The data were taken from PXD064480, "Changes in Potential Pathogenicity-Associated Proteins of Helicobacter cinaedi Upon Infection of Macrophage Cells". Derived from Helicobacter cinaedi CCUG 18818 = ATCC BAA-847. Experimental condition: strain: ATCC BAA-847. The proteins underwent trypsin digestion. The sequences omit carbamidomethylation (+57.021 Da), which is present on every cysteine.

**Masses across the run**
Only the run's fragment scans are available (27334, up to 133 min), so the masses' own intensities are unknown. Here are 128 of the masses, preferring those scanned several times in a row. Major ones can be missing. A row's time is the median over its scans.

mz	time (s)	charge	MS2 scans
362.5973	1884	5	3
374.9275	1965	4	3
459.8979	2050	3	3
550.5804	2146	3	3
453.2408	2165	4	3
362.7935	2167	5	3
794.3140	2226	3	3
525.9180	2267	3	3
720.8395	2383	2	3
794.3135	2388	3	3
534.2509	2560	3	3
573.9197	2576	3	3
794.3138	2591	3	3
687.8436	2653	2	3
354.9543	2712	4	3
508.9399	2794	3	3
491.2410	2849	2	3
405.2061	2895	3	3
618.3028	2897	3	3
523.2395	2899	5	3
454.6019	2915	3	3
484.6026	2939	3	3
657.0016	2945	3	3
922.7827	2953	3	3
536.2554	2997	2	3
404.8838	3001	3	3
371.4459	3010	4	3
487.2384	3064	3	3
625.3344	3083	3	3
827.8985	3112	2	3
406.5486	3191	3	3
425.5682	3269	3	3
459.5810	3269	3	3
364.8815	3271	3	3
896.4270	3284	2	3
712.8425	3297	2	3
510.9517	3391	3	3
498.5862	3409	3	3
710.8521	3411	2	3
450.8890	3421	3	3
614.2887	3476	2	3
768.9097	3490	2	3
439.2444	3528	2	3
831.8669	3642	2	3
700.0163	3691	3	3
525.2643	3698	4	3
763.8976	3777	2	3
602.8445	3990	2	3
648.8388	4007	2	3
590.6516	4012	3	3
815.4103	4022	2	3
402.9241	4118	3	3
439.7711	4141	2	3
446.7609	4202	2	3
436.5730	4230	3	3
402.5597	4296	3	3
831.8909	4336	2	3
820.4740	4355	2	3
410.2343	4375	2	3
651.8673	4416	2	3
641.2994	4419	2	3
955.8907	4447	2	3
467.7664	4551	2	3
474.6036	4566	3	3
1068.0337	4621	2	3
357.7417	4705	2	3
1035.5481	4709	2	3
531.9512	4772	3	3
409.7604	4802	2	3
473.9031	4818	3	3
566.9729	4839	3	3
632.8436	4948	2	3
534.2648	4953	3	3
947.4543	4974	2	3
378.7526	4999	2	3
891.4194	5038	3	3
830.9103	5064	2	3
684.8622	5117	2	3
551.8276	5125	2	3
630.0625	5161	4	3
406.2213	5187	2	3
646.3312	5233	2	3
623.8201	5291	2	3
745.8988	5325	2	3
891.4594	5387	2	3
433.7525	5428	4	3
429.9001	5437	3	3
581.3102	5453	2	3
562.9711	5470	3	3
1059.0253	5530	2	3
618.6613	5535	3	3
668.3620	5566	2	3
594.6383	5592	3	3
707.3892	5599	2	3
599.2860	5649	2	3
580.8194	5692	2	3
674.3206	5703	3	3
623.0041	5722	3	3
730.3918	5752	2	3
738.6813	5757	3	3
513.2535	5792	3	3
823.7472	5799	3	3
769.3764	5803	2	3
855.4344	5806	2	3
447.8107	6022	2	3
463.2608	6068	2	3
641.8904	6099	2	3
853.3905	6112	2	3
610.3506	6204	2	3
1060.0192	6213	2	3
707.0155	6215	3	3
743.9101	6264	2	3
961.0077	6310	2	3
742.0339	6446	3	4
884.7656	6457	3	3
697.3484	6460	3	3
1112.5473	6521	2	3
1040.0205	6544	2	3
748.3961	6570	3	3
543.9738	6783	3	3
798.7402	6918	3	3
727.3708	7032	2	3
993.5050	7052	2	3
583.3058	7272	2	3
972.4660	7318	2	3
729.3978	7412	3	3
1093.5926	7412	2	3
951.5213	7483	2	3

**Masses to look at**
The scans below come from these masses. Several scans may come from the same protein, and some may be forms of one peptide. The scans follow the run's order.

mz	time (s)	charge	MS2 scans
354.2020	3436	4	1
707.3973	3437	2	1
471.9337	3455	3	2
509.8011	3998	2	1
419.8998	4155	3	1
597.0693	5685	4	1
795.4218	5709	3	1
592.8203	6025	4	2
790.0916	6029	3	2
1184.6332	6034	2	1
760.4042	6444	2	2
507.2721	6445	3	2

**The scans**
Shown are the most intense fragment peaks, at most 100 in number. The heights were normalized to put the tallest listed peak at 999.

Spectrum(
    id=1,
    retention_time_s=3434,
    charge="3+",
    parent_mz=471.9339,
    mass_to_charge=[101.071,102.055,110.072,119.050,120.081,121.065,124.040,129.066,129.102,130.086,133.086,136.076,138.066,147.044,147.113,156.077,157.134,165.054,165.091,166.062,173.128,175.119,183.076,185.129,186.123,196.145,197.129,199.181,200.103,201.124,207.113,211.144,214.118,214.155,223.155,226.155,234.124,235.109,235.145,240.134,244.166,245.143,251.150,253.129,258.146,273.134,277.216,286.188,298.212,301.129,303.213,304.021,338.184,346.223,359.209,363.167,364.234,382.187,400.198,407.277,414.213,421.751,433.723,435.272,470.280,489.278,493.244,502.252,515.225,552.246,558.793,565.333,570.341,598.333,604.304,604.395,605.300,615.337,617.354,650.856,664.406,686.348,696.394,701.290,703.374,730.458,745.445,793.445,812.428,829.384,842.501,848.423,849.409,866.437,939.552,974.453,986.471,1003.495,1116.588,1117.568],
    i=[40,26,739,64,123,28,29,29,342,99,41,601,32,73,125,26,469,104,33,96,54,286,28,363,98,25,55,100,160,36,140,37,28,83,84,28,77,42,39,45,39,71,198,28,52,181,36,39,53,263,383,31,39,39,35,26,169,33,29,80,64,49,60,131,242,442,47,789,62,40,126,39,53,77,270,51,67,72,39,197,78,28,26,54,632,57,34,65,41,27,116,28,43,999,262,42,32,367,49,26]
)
Peptide matches:
1) IALIHYVDGEKR | 0.99
From: Large ribosomal subunit protein uL2 (rplB, A0AAI8MLP8)
Ion assignments: 102.055 [imm E]; 110.072 [imm H]; 136.076 [imm Y]; 157.134 [a2]; 175.119 [y1]; 185.129 [b2]; 223.155 [internal IH-CO]; 240.134 [internal EK-H2O]; 245.143 [y4++]; 251.150 [internal IH]; 258.146 [internal EK]; 273.134 [internal HY-CO]; 286.188 [y2-NH3]; 298.212 [b3]; 301.129 [internal HY]; 303.213 [y2]; 364.234 [internal LIH]; 400.198 [internal HYV]; 414.213 [internal IHY]; 433.723 [y7++]; 435.272 [internal ALIH]; 489.278 [y4]; 493.244 [y8-H2O++]; 502.252 [y8++]; 515.225 [internal HYVD]; 558.793 [y9++]; 604.304 [y5]; 615.337 [y10++]; 650.856 [y11++]; 686.348 [y6-NH3]; 703.374 [y6]; 848.423 [y7-H2O]; 849.409 [y7-NH3]; 866.437 [y7]; 986.471 [y8-NH3]; 1003.495 [y8]; 1116.588 [y9]

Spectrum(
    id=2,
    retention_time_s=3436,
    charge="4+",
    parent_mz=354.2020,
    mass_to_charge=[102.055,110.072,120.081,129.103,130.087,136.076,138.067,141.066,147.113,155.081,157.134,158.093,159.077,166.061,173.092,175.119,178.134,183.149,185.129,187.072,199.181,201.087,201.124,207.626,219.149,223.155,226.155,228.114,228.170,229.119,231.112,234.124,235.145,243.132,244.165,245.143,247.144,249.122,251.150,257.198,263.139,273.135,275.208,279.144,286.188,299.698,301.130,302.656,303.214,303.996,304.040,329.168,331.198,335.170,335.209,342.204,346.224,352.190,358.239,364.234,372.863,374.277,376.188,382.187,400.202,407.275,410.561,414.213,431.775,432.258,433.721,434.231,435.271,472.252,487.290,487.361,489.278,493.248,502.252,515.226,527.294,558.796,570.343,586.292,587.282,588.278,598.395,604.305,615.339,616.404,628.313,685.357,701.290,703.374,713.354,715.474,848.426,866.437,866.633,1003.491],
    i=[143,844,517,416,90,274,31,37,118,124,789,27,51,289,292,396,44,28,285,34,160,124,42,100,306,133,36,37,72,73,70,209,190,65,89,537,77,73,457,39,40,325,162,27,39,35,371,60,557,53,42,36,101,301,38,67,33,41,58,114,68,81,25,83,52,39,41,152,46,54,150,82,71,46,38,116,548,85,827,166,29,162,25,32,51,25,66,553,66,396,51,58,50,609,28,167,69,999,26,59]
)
Same neutral mass as scan 1, in a different charge state and at about the same time. Shared peaks include that scan's y5, y6, y7, y7++, y8, y8++, y9++ and y10++.
Peptide matches:
1) IALIHYVDGEKR | 0.99
From: Large ribosomal subunit protein uL2 (rplB, A0AAI8MLP8)
Ion assignments: 102.055 [imm E]; 110.072 [imm H]; 136.076 [imm Y]; 157.134 [a2]; 158.093 [y1-NH3]; 159.077 [internal GE-CO]; 175.119 [y1]; 185.129 [b2]; 187.072 [internal GE]; 207.626 [y3-H2O++]; 223.155 [internal IH-CO]; 235.145 [internal YV-CO]; 245.143 [y4++]; 251.150 [internal IH]; 263.139 [internal YV]; 273.135 [internal HY-CO]; 286.188 [y2-NH3]; 301.130 [internal HY]; 302.656 [y5++]; 303.214 [y2]; 335.170 [y8+++]; 352.190 [y6++]; 364.234 [internal LIH]; 372.863 [y9+++]; 410.561 [y10+++]; 414.213 [internal IHY]; 432.258 [y3]; 433.721 [y7++]; 435.271 [internal ALIH]; 472.252 [y4-NH3]; 489.278 [y4]; 493.248 [y8-H2O++]; 502.252 [y8++]; 515.226 [internal HYVD]; 527.294 [internal LIHY]; 558.796 [y9++]; 586.292 [y5-H2O]; 587.282 [y5-NH3]; 604.305 [y5]; 615.339 [y10++]; 685.357 [y6-H2O]; 703.374 [y6]; 848.426 [y7-H2O]; 866.437 [y7]; 1003.491 [y8]
Likely interfering peptide: AEFVELVKK, charge 3, m/z 354.88; its peaks: 147.113 [y1]; 201.087 [b2]; 275.208 [y2]; 374.277 [y3]; 487.361 [y4]; 616.404 [y5]; 715.474 [y6]

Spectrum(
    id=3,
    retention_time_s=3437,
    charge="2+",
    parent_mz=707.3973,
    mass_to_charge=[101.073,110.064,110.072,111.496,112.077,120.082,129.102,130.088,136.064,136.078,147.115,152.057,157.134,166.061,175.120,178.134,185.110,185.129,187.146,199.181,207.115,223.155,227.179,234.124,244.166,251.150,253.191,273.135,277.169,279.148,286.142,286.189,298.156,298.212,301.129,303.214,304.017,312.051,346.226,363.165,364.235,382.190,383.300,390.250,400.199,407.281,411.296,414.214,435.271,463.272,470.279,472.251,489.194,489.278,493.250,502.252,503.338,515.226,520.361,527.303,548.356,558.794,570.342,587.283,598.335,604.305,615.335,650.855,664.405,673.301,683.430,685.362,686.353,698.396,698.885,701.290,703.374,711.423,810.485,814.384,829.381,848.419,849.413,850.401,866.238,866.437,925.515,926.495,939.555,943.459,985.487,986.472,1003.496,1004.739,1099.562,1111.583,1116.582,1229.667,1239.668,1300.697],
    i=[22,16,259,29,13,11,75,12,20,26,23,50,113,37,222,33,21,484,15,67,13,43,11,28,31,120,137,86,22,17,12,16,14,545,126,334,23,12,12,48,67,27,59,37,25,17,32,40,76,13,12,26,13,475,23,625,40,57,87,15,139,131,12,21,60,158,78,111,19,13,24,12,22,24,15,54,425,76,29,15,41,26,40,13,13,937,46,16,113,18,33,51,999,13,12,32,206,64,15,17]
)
Same neutral mass as scan 1, at another charge and at about the same time. The peaks in common include scan 1's y6, y7, y8, y8++, y9, y9++, y10++ and y11++.
Peptide matches:
1) IALIHYVDGEKR | 0.99
From: Large ribosomal subunit protein uL2 (rplB, A0AAI8MLP8)
Ion assignments: 110.072 [imm H]; 136.078 [imm Y]; 157.134 [a2]; 175.120 [y1]; 185.129 [b2]; 223.155 [internal IH-CO]; 251.150 [internal IH]; 273.135 [internal HY-CO]; 286.189 [y2-NH3]; 298.212 [b3]; 301.129 [internal HY]; 303.214 [y2]; 364.235 [internal LIH]; 383.300 [a4]; 400.199 [internal HYV]; 411.296 [b4]; 414.214 [internal IHY]; 435.271 [internal ALIH]; 472.251 [y4-NH3]; 489.278 [y4]; 493.250 [y8-H2O++]; 502.252 [y8++]; 515.226 [internal HYVD]; 520.361 [a5]; 548.356 [b5]; 558.794 [y9++]; 587.283 [y5-NH3]; 604.305 [y5]; 615.335 [y10++]; 650.855 [y11++]; 685.362 [y6-H2O]; 686.353 [y6-NH3]; 698.396 [p-H2O++]; 698.885 [p-NH3++]; 703.374 [y6]; 711.423 [b6]; 810.485 [b7]; 848.419 [y7-H2O]; 849.413 [y7-NH3]; 866.437 [y7]; 925.515 [b8]; 985.487 [y8-H2O]; 986.472 [y8-NH3]; 1003.496 [y8]; 1099.562 [y9-NH3]; 1111.583 [b10]; 1116.582 [y9]; 1229.667 [y10]; 1239.668 [b11]; 1300.697 [y11]

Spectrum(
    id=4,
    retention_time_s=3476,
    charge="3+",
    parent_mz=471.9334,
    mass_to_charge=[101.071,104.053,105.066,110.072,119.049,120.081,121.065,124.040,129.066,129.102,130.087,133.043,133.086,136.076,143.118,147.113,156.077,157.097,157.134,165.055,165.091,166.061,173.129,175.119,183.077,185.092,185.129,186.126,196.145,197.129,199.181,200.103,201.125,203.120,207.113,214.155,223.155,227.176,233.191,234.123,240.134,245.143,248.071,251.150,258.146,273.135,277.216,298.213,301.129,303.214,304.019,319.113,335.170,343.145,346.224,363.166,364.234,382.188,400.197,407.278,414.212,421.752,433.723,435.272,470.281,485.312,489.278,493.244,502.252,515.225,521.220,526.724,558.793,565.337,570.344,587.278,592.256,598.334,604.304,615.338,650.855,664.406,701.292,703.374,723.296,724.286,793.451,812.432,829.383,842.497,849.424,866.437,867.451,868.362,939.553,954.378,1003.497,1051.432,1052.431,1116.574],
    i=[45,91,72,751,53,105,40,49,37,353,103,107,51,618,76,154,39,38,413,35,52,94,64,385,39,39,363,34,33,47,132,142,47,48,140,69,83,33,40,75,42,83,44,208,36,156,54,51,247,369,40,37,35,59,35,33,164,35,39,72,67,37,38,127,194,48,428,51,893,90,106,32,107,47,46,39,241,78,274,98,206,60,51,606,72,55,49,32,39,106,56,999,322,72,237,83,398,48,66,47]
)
The same neutral mass as scan 2, in a different charge state. Recurring here: scan 2's y5, y6, y7, y7++, y8, y8++, y9++ and y10++.
Peptide matches:
1) IALIHYVDGEKR | 0.99
From: Large ribosomal subunit protein uL2 (rplB, A0AAI8MLP8)
Ion assignments: 110.072 [imm H]; 136.076 [imm Y]; 157.134 [a2]; 175.119 [y1]; 185.129 [b2]; 199.181 [internal LI-CO]; 223.155 [internal IH-CO]; 227.176 [internal LI]; 240.134 [internal EK-H2O]; 245.143 [y4++]; 251.150 [internal IH]; 258.146 [internal EK]; 273.135 [internal HY-CO]; 298.213 [b3]; 301.129 [internal HY]; 303.214 [y2]; 364.234 [internal LIH]; 400.197 [internal HYV]; 414.212 [internal IHY]; 433.723 [y7++]; 435.272 [internal ALIH]; 489.278 [y4]; 493.244 [y8-H2O++]; 502.252 [y8++]; 515.225 [internal HYVD]; 558.793 [y9++]; 587.278 [y5-NH3]; 604.304 [y5]; 615.338 [y10++]; 650.855 [y11++]; 703.374 [y6]; 866.437 [y7]; 1003.497 [y8]; 1116.574 [y9]

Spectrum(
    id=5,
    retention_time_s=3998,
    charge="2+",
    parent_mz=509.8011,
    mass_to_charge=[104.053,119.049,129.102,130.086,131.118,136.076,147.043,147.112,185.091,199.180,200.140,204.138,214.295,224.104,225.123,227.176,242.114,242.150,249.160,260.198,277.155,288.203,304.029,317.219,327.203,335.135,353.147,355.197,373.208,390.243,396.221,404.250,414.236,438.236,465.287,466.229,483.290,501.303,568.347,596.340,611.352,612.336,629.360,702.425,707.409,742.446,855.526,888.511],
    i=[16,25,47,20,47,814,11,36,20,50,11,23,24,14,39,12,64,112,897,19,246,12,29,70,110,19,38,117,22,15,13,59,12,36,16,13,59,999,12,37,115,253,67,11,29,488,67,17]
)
Peptide matches:
1) YIIQPSGLK | 0.99
From: Large ribosomal subunit protein uL2 (rplB, A0AAI8MLP8)
Ion assignments: 129.102 [y1-H2O]; 130.086 [y1-NH3]; 136.076 [imm Y]; 147.112 [y1]; 185.091 [internal PS]; 199.180 [internal II-CO]; 224.104 [internal PSG-H2O]; 227.176 [internal II]; 242.114 [internal PSG]; 242.150 [y5-H2O++]; 249.160 [a2]; 260.198 [y2]; 277.155 [b2]; 317.219 [y3]; 355.197 [internal PSGL]; 390.243 [b3]; 404.250 [y4]; 483.290 [y5-H2O]; 501.303 [y5]; 611.352 [y6-H2O]; 612.336 [y6-NH3]; 629.360 [y6]; 742.446 [y7]; 855.526 [y8]

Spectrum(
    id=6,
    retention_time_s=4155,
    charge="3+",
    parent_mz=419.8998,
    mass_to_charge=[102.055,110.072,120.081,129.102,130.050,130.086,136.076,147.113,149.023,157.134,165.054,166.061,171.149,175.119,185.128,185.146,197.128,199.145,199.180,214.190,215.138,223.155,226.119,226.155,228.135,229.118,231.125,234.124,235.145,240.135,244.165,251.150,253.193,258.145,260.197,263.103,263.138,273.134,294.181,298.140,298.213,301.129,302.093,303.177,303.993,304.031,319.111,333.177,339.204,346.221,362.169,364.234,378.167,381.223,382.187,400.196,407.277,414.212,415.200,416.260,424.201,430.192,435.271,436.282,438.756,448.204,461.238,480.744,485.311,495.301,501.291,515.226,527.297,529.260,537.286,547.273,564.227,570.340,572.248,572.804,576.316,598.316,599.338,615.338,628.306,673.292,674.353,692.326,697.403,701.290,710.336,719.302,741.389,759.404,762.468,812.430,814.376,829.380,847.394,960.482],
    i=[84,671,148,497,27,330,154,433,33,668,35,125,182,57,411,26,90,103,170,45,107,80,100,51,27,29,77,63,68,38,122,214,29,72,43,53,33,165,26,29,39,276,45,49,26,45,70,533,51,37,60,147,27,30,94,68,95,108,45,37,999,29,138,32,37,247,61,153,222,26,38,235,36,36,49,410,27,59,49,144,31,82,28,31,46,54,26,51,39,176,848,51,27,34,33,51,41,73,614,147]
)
Relative to scan 4, the neutral mass is about 156.10 Da lighter. Shared peaks include scan 4's b2 and b3. Moved by the same mass: that scan's y2 to 147.113 (y1 here), y4 to 333.177 (y3 here), y5 to 448.204 (y4 here), y6 to 547.273 (y5 here), y7 to 710.336 (y6 here).
Peptide matches:
1) IALIHYVDGEK | 0.99
From: Large ribosomal subunit protein uL2 (rplB, A0AAI8MLP8)
Ion assignments: 102.055 [imm E]; 110.072 [imm H]; 129.102 [y1-H2O]; 130.086 [y1-NH3]; 136.076 [imm Y]; 147.113 [y1]; 157.134 [a2]; 185.128 [b2]; 223.155 [internal IH-CO]; 235.145 [internal YV-CO]; 251.150 [internal IH]; 258.145 [y2-H2O]; 263.138 [internal YV]; 273.134 [internal HY-CO]; 298.213 [b3]; 301.129 [internal HY]; 333.177 [y3]; 364.234 [internal LIH]; 378.167 [internal YVD]; 400.196 [internal HYV]; 414.212 [internal IHY]; 415.200 [y7-H2O++]; 424.201 [y7++]; 430.192 [y4-H2O]; 435.271 [internal ALIH]; 448.204 [y4]; 480.744 [y8++]; 515.226 [internal HYVD]; 527.297 [internal LIHY]; 529.260 [y5-H2O]; 537.286 [y9++]; 547.273 [y5]; 572.804 [y10++]; 692.326 [y6-H2O]; 710.336 [y6]; 829.380 [y7-H2O]; 847.394 [y7]; 960.482 [y8]

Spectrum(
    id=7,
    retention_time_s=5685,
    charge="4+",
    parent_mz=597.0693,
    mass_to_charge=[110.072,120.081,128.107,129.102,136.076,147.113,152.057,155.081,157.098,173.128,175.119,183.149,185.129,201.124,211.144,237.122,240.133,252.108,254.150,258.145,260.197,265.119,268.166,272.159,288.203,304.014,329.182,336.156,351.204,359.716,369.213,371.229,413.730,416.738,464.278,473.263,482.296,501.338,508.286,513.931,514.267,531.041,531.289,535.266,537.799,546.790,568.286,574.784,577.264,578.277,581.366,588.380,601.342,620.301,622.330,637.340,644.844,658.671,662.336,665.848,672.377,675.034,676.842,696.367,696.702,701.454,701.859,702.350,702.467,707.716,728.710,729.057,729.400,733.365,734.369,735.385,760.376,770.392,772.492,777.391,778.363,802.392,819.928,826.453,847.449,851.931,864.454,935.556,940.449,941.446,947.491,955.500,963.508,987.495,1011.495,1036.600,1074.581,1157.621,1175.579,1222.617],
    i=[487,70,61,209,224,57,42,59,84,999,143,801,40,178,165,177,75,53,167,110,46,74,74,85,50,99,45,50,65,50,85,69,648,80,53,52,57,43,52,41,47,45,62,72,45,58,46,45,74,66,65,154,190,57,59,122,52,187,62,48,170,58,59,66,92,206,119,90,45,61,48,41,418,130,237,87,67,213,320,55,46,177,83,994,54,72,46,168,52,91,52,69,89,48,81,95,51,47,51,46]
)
Peptide matches:
1) SIPIGTIVHNIEM(+15.99)HPGAGGQLAR as its M+1 isotope | 0.99
From: Large ribosomal subunit protein uL2 (rplB, A0AAI8MLP8)
Ion assignments: 110.072 [imm H]; 155.081 [internal PG]; 173.128 [a2]; 175.119 [y1]; 183.149 [internal IP-CO]; 185.129 [internal LA]; 201.124 [b2]; 211.144 [internal IP]; 252.108 [internal HN]; 254.150 [internal IGT-H2O]; 268.166 [internal PIG]; 272.159 [internal IGT]; 369.213 [internal PIGT]; 371.229 [internal GTIV]; 413.730 [y9++]; 482.296 [internal PIGTI]; 508.286 [b10-NH3++]; 535.266 [y15+++]; 546.790 [y21++++]; 568.286 [y16+++]; 581.366 [internal PIGTIV]; 601.342 [y6]; 620.301 [y12++]; 644.844 [y13-CH4SO++]; 658.671 [y19+++]; 672.377 [y7]; 676.842 [y13++]; 696.367 [y20+++]; 696.702 [y20+++ 13C]; 728.710 [y21+++]; 729.400 [y8]; 770.392 [y15-CH4SO++]; 802.392 [y15++]; 819.928 [y16-CH4SO++]; 826.453 [y9]; 851.931 [y16++]; 955.500 [y19-CH4SO++]; 963.508 [y10]; 987.495 [y19++]

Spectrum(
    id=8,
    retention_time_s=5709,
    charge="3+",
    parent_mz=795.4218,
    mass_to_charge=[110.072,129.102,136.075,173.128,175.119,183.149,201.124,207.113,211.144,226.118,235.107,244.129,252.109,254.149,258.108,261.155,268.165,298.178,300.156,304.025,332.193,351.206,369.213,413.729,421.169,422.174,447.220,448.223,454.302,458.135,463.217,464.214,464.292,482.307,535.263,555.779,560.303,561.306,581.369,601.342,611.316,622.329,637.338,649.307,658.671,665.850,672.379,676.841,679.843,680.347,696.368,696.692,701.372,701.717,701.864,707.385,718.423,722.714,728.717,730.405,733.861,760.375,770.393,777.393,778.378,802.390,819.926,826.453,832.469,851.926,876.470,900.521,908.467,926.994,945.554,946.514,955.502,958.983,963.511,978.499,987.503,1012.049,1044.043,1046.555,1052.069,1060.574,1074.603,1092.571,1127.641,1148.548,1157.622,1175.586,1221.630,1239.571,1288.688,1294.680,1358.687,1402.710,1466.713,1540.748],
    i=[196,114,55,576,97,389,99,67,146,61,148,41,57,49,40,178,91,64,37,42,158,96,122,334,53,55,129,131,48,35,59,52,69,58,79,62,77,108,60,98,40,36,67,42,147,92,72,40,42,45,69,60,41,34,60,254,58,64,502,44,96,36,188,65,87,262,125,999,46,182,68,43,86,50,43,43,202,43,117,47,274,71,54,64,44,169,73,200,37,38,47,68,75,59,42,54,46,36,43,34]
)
Peptide matches:
1) SIPIGTIVHNIEM(+15.99)HPGAGGQLAR | 0.99
From: Large ribosomal subunit protein uL2 (rplB, A0AAI8MLP8)
Ion assignments: 110.072 [imm H]; 173.128 [a2]; 175.119 [y1]; 183.149 [internal IP-CO]; 201.124 [b2]; 211.144 [internal IP]; 226.118 [internal PGA]; 252.109 [internal HN]; 268.165 [internal PIG]; 298.178 [b3]; 369.213 [internal PIGT]; 413.729 [y9++]; 555.779 [y11++]; 581.369 [internal PIGTIV]; 601.342 [y6]; 672.379 [y7]; 676.841 [y13++]; 696.368 [y20+++]; 701.864 [y14-CH4SO++]; 728.717 [y21+++]; 733.861 [y14++]; 770.393 [y15-CH4SO++]; 802.390 [y15++]; 819.926 [b15-NH3++]; 826.453 [y9]; 851.926 [y16++]; 876.470 [y17-CH4SO++]; 900.521 [b9-H2O]; 908.467 [y17++]; 926.994 [y18-CH4SO++]; 955.502 [y19-CH4SO++]; 958.983 [y18++]; 963.511 [y10]; 978.499 [y19-H2O++]; 987.503 [y19++]; 1012.049 [y20-CH4SO++]; 1044.043 [y20++]; 1046.555 [y11-CH4SO]; 1060.574 [y21-CH4SO++]; 1092.571 [y21++]; 1175.586 [y12-CH4SO]; 1402.710 [y14-CH4SO]; 1466.713 [y14]

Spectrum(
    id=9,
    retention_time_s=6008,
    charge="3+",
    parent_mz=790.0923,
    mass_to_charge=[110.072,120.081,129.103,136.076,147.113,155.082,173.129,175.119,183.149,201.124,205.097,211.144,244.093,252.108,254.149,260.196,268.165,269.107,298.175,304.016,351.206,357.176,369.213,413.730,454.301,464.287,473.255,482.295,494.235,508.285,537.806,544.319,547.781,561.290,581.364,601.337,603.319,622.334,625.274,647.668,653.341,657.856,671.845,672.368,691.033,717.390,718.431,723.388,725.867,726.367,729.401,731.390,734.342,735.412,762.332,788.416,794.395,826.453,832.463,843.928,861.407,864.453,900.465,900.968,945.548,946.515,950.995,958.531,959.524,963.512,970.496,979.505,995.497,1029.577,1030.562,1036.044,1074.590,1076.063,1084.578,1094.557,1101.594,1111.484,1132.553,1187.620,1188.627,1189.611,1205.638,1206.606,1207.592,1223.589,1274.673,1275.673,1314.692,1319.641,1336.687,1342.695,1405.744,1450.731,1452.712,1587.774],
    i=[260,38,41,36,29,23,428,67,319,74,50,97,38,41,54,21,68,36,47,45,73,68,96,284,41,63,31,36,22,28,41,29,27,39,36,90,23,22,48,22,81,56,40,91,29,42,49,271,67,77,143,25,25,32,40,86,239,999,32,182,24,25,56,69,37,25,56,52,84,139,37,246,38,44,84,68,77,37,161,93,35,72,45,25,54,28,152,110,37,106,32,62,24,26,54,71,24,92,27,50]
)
Compared with scan 8, this peptide measures about 15.99 Da lighter. The peaks in common include that scan's b2, b3, y1, y6, y7, y9, y9++ and y10. Moved by the same mass, divided by the ion's charge: that scan's y11++ to 547.781, y14 to 1450.731, y14++ to 725.867, y15++ to 794.395, y16++ to 843.928.
Peptide matches:
1) SIPIGTIVHNIEMHPGAGGQLAR | 0.99
From: Large ribosomal subunit protein uL2 (rplB, A0AAI8MLP8)
Ion assignments: 110.072 [imm H]; 155.082 [internal PG]; 173.129 [a2]; 175.119 [y1]; 183.149 [internal IP-CO]; 201.124 [b2]; 211.144 [internal IP]; 252.108 [internal HN]; 268.165 [internal PIG]; 269.107 [internal MH]; 298.175 [b3]; 357.176 [internal NIE]; 369.213 [internal PIGT]; 413.730 [y9++]; 482.295 [internal PIGTI]; 494.235 [internal HNIE]; 508.285 [b10-NH3++]; 544.319 [y5]; 547.781 [y11++]; 581.364 [internal PIGTIV]; 601.337 [y6]; 672.368 [y7]; 691.033 [y20+++]; 723.388 [y21+++]; 725.867 [y14++]; 726.367 [y14++ 13C]; 729.401 [y8]; 794.395 [y15++]; 826.453 [y9]; 843.928 [y16++]; 900.465 [y17++]; 900.968 [y17++ 13C]; 950.995 [y18++]; 963.512 [y10]; 970.496 [y19-H2O++]; 979.505 [y19++]; 1036.044 [y20++]; 1076.063 [y21-NH3++]; 1084.578 [y21++]; 1094.557 [y11]; 1223.589 [y12]; 1319.641 [y13-NH3]; 1336.687 [y13]; 1405.744 [b13]; 1450.731 [y14]; 1587.774 [y15]

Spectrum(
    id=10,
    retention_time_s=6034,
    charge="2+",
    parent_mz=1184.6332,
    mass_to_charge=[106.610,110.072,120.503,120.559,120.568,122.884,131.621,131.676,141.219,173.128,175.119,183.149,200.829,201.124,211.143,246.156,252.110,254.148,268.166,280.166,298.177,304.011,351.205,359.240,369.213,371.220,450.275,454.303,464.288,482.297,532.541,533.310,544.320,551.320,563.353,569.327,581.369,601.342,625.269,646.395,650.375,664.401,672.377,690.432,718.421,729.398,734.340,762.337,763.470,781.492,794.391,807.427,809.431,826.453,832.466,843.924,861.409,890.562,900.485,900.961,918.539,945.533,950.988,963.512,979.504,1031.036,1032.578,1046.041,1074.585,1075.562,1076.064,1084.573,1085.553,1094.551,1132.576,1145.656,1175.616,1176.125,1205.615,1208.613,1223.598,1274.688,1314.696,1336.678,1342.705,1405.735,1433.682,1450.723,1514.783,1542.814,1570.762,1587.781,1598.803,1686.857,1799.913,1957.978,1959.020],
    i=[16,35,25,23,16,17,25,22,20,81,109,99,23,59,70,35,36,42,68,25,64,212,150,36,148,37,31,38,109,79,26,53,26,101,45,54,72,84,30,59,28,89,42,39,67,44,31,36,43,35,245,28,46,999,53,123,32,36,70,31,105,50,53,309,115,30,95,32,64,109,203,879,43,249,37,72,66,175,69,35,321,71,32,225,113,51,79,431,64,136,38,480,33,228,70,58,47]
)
Same neutral mass as scan 9, in a different charge state and at about the same time. The peaks in common include that scan's y13, y14, y15, y15++, y16++, y18++, y19++ and y21++.
Peptide matches:
1) SIPIGTIVHNIEMHPGAGGQLAR | 0.99
From: Large ribosomal subunit protein uL2 (rplB, A0AAI8MLP8)
Ion assignments: 110.072 [imm H]; 173.128 [a2]; 175.119 [y1]; 183.149 [internal IP-CO]; 201.124 [b2]; 211.143 [internal IP]; 246.156 [y2]; 252.110 [internal HN]; 268.166 [internal PIG]; 280.166 [b3-H2O]; 298.177 [b3]; 359.240 [y3]; 369.213 [internal PIGT]; 450.275 [b5-H2O]; 482.297 [internal PIGTI]; 544.320 [y5]; 551.320 [b6-H2O]; 569.327 [b6]; 581.369 [internal PIGTIV]; 601.342 [y6]; 664.401 [b7-H2O]; 672.377 [y7]; 729.398 [y8]; 763.470 [b8-H2O]; 781.492 [b8]; 794.391 [y15++]; 809.431 [y9-NH3]; 826.453 [y9]; 843.924 [y16++]; 918.539 [b9]; 950.988 [y18++]; 963.512 [y10]; 979.504 [y19++]; 1032.578 [b10]; 1075.562 [y21-H2O++]; 1076.064 [y21-NH3++]; 1084.573 [y21++]; 1094.551 [y11]; 1145.656 [b11]; 1175.616 [p-H2O++]; 1176.125 [p-NH3++]; 1223.598 [y12]; 1336.678 [y13]; 1405.735 [b13]; 1433.682 [y14-NH3]; 1450.723 [y14]; 1542.814 [b14]; 1570.762 [y15-NH3]; 1587.781 [y15]; 1686.857 [y16]; 1799.913 [y17]; 1957.978 [y19]

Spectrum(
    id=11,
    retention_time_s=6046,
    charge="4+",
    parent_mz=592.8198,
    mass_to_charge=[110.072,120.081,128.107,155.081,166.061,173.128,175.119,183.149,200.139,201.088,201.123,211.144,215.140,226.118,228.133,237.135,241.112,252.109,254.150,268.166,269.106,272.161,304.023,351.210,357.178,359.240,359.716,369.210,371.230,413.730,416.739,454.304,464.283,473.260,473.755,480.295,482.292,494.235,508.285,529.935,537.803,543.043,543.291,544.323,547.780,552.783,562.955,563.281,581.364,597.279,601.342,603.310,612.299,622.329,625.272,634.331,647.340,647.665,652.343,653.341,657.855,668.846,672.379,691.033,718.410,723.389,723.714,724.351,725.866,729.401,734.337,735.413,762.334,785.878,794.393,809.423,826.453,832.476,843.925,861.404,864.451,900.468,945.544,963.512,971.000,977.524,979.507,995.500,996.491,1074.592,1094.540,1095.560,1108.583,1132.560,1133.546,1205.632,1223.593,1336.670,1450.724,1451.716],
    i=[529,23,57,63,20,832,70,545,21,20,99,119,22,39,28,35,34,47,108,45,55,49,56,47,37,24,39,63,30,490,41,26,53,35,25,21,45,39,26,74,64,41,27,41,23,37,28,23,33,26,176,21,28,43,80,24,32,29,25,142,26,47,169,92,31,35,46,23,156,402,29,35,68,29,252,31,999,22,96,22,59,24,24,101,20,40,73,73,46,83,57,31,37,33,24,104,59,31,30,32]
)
Same neutral mass as scan 10, at another charge and at about the same time. The peaks in common include scan 10's y9, y10, y12, y13, y14, y15++, y16++ and y19++.
Peptide matches:
1) SIPIGTIVHNIEMHPGAGGQLAR | 0.99
From: Large ribosomal subunit protein uL2 (rplB, A0AAI8MLP8)
Ion assignments: 110.072 [imm H]; 155.081 [internal PG]; 173.128 [a2]; 175.119 [y1]; 183.149 [internal IP-CO]; 200.139 [internal NI-CO]; 201.123 [b2]; 211.144 [internal IP]; 215.140 [internal TI]; 226.118 [internal PGA]; 228.133 [internal NI]; 237.135 [internal VH]; 241.112 [internal MH-CO]; 252.109 [internal HN]; 254.150 [internal IGT-H2O]; 268.166 [internal PIG]; 269.106 [internal MH]; 272.161 [internal IGT]; 357.178 [internal NIE]; 359.240 [y3]; 371.230 [internal GTIV]; 413.730 [y9++]; 494.235 [internal HNIE]; 508.285 [b10-NH3++]; 529.935 [y15+++]; 544.323 [y5]; 547.780 [y11++]; 562.955 [y16+++]; 581.364 [internal PIGTIV]; 601.342 [y6]; 612.299 [y12++]; 634.331 [y18+++]; 653.341 [y19+++]; 668.846 [y13++]; 672.379 [y7]; 691.033 [y20+++]; 723.389 [y21+++]; 725.866 [y14++]; 729.401 [y8]; 785.878 [y15-NH3++]; 794.393 [y15++]; 809.423 [y9-NH3]; 826.453 [y9]; 843.925 [y16++]; 900.468 [y17++]; 963.512 [y10]; 971.000 [y19-NH3++]; 979.507 [y19++]; 1223.593 [y12]; 1336.670 [y13]; 1450.724 [y14]; 1451.716 [y14 13C]

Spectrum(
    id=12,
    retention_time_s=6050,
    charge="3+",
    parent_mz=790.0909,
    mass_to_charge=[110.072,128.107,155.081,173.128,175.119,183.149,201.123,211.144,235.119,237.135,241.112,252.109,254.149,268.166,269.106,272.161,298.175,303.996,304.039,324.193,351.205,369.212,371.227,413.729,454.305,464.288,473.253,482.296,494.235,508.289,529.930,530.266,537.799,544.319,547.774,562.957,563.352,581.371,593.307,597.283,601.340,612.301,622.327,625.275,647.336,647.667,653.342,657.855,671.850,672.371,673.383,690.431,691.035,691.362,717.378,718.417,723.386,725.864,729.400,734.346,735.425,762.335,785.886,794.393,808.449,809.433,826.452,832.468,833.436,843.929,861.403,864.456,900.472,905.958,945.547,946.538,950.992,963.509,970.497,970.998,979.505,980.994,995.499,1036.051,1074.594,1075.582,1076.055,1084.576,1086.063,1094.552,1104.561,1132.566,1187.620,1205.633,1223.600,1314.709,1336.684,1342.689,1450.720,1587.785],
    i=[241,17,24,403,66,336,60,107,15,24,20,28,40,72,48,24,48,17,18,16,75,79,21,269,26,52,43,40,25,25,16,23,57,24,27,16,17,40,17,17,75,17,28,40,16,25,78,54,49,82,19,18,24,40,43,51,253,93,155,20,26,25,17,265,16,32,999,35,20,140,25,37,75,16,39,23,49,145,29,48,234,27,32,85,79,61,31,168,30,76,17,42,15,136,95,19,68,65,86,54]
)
Same neutral mass as scan 11, at another charge and at about the same time. Shared peaks include scan 11's y14, y14++, y15++, y16++, y17++, y19++, y20+++ and y21+++.
Peptide matches:
1) SIPIGTIVHNIEMHPGAGGQLAR | 0.99
From: Large ribosomal subunit protein uL2 (rplB, A0AAI8MLP8)
Ion assignments: 110.072 [imm H]; 155.081 [internal PG]; 173.128 [a2]; 175.119 [y1]; 183.149 [internal IP-CO]; 201.123 [b2]; 211.144 [internal IP]; 235.119 [internal HP]; 237.135 [internal VH]; 241.112 [internal MH-CO]; 252.109 [internal HN]; 254.149 [internal IGT-H2O]; 268.166 [internal PIG]; 269.106 [internal MH]; 272.161 [internal IGT]; 298.175 [b3]; 369.212 [internal PIGT]; 371.227 [internal GTIV]; 413.729 [y9++]; 482.296 [internal PIGTI]; 494.235 [internal HNIE]; 508.289 [b10-NH3++]; 544.319 [y5]; 547.774 [y11++]; 601.340 [y6]; 612.301 [y12++]; 672.371 [y7]; 691.035 [y20+++]; 723.386 [y21+++]; 725.864 [y14++]; 729.400 [y8]; 785.886 [y15-NH3++]; 794.393 [y15++]; 809.433 [y9-NH3]; 826.452 [y9]; 843.929 [y16++]; 900.472 [y17++]; 950.992 [y18++]; 963.509 [y10]; 970.497 [y19-H2O++]; 970.998 [y19-NH3++]; 979.505 [y19++]; 1036.051 [y20++]; 1076.055 [y21-NH3++]; 1084.576 [y21++]; 1094.552 [y11]; 1223.600 [y12]; 1336.684 [y13]; 1450.720 [y14]; 1587.785 [y15]

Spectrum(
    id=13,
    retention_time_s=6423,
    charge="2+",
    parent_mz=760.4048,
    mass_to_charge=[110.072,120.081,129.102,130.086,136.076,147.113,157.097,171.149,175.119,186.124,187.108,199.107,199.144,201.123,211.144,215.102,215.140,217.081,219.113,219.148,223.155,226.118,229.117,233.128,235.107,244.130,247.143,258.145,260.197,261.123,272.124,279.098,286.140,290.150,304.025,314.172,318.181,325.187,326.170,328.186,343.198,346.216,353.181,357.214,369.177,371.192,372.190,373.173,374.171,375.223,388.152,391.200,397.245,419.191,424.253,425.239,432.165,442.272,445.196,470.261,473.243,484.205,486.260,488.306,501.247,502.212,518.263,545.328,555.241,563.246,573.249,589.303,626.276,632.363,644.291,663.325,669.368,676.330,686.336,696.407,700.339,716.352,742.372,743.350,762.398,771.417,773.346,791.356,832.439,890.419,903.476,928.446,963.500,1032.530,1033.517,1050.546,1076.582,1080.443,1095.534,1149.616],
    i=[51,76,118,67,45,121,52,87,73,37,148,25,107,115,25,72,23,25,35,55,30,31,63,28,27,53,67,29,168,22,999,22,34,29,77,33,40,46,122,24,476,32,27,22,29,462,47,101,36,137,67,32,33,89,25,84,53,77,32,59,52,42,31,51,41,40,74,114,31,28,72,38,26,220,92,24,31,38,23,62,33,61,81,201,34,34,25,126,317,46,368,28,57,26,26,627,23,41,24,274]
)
Peptide matches:
1) VGDVVFAAESGLDIK | 0.99
From: Large ribosomal subunit protein uL2 (rplB, A0AAI8MLP8)
Ion assignments: 120.081 [imm F]; 129.102 [a2]; 130.086 [y1-NH3]; 147.113 [y1]; 157.097 [b2]; 171.149 [internal VV-CO]; 187.108 [internal DV-CO]; 199.144 [internal VV]; 201.123 [internal LD-CO]; 215.102 [internal DV]; 217.081 [internal ES]; 219.113 [internal FA]; 219.148 [internal VF-CO]; 229.117 [internal LD]; 244.130 [a3]; 247.143 [internal VF]; 258.145 [internal SGL]; 260.197 [y2]; 272.124 [b3]; 286.140 [internal GLD]; 290.150 [internal FAA]; 314.172 [internal DVV]; 318.181 [internal VFA]; 343.198 [a4]; 353.181 [b4-H2O]; 357.214 [y3-H2O]; 371.192 [b4]; 373.173 [internal SGLD]; 375.223 [y3]; 419.191 [internal FAAE]; 470.261 [b5]; 488.306 [y4]; 545.328 [y5]; 632.363 [y6]; 832.439 [y8]; 903.476 [y9]; 1032.530 [y10-H2O]; 1033.517 [y10-NH3]; 1050.546 [y10]; 1149.616 [y11]

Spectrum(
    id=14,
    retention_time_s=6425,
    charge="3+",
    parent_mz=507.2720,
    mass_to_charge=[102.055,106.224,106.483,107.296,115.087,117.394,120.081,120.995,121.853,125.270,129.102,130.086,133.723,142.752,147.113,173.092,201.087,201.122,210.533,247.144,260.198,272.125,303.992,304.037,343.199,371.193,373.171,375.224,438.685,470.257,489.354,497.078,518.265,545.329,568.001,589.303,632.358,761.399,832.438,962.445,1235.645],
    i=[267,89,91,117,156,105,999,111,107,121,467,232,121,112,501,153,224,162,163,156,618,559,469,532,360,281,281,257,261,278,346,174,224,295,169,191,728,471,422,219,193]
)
The same neutral mass as scan 13, at another charge and at about the same time. Shared peaks include scan 13's b4, b5, y1, y2, y3, y5, y6 and y8.
Peptide matches:
1) VGDVVFAAESGLDIK | 0.99
From: Large ribosomal subunit protein uL2 (rplB, A0AAI8MLP8)
Ion assignments: 102.055 [imm E]; 120.081 [imm F]; 129.102 [a2]; 130.086 [y1-NH3]; 147.113 [y1]; 173.092 [internal AE-CO]; 201.087 [internal AE]; 247.144 [internal VF]; 260.198 [y2]; 272.125 [b3]; 343.199 [a4]; 371.193 [b4]; 373.171 [internal SGLD]; 375.224 [y3]; 470.257 [b5]; 545.329 [y5]; 632.358 [y6]; 761.399 [y7]; 832.438 [y8]

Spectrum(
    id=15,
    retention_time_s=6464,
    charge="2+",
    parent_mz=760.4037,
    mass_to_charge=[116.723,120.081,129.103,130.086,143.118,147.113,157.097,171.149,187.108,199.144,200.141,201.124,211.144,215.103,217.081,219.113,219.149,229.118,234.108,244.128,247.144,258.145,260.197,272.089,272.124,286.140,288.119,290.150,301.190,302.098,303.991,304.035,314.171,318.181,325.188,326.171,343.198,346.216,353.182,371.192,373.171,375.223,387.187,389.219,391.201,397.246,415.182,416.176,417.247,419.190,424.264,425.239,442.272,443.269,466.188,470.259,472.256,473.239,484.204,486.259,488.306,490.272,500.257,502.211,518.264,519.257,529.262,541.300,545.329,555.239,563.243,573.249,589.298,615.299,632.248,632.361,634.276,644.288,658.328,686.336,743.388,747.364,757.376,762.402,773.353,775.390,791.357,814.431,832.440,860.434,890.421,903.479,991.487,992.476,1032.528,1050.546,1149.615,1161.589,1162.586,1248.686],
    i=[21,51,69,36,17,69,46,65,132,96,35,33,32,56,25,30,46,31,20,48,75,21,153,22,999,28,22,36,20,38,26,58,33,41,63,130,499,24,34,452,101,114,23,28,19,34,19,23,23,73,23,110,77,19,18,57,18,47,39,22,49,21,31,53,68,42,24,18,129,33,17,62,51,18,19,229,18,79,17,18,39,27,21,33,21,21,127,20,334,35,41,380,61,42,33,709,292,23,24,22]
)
Same neutral mass as scan 14, at another charge. Shared peaks include that scan's b4, b5, y1, y2, y3, y5, y6 and y8.
Peptide matches:
1) VGDVVFAAESGLDIK | 0.99
From: Large ribosomal subunit protein uL2 (rplB, A0AAI8MLP8)
Ion assignments: 120.081 [imm F]; 129.103 [a2]; 130.086 [y1-NH3]; 147.113 [y1]; 157.097 [b2]; 171.149 [internal VV-CO]; 187.108 [internal DV-CO]; 199.144 [internal VV]; 201.124 [internal LD-CO]; 215.103 [internal DV]; 217.081 [internal ES]; 219.113 [internal FA]; 219.149 [internal VF-CO]; 229.118 [internal LD]; 244.128 [a3]; 247.144 [internal VF]; 258.145 [internal SGL]; 260.197 [y2]; 272.124 [b3]; 286.140 [internal GLD]; 288.119 [internal AES]; 290.150 [internal FAA]; 314.171 [internal DVV]; 318.181 [internal VFA]; 343.198 [a4]; 353.182 [b4-H2O]; 371.192 [b4]; 373.171 [internal SGLD]; 375.223 [y3]; 387.187 [internal ESGL]; 389.219 [internal VFAA]; 417.247 [internal VVFA]; 419.190 [internal FAAE]; 470.259 [b5]; 488.306 [y4]; 545.329 [y5]; 632.361 [y6]; 743.388 [y7-H2O]; 814.431 [y8-H2O]; 832.440 [y8]; 903.479 [y9]; 1032.528 [y10-H2O]; 1050.546 [y10]; 1149.615 [y11]; 1248.686 [y12]

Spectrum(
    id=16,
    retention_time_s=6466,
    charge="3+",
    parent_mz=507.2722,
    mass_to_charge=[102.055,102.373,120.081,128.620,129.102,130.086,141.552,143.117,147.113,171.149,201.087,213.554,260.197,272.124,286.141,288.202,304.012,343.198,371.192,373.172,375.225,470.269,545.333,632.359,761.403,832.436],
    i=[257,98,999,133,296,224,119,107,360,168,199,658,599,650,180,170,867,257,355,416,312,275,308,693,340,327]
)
The same neutral mass as scan 13, in a different charge state. Shared peaks include that scan's b3, b4, y1, y2, y3, y5, y6 and y8.
Peptide matches:
1) VGDVVFAAESGLDIK | 0.99
From: Large ribosomal subunit protein uL2 (rplB, A0AAI8MLP8)
Ion assignments: 102.055 [imm E]; 120.081 [imm F]; 129.102 [a2]; 130.086 [y1-NH3]; 147.113 [y1]; 201.087 [internal AE]; 260.197 [y2]; 272.124 [b3]; 286.141 [internal GLD]; 343.198 [a4]; 371.192 [b4]; 373.172 [internal SGLD]; 375.225 [y3]; 545.333 [y5]; 632.359 [y6]; 761.403 [y7]; 832.436 [y8]

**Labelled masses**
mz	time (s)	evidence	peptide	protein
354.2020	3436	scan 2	IALIHYVDGEKR	rplB
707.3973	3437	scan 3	IALIHYVDGEKR	rplB
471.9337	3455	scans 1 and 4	IALIHYVDGEKR	rplB
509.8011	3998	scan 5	YIIQPSGLK	rplB
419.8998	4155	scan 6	IALIHYVDGEK	rplB
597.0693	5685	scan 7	SIPIGTIVHNIEM(+15.99)HPGAGGQLAR as its M+1 isotope	rplB
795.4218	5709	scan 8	SIPIGTIVHNIEM(+15.99)HPGAGGQLAR	rplB
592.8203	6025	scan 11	SIPIGTIVHNIEMHPGAGGQLAR	rplB
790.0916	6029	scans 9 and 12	SIPIGTIVHNIEMHPGAGGQLAR	rplB
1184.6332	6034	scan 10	SIPIGTIVHNIEMHPGAGGQLAR	rplB
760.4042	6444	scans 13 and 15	VGDVVFAAESGLDIK	rplB
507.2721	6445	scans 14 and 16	VGDVVFAAESGLDIK	rplB

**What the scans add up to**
- Scans 1, 2, 3, 4, 5, 6, 7, 8, 9, 10, 11, 12, 13, 14, 15 and 16: 5 peptides of Large ribosomal subunit protein uL2 (rplB, A0AAI8MLP8). These scans cover residues 91-126 and 135-157 of its 275 residues.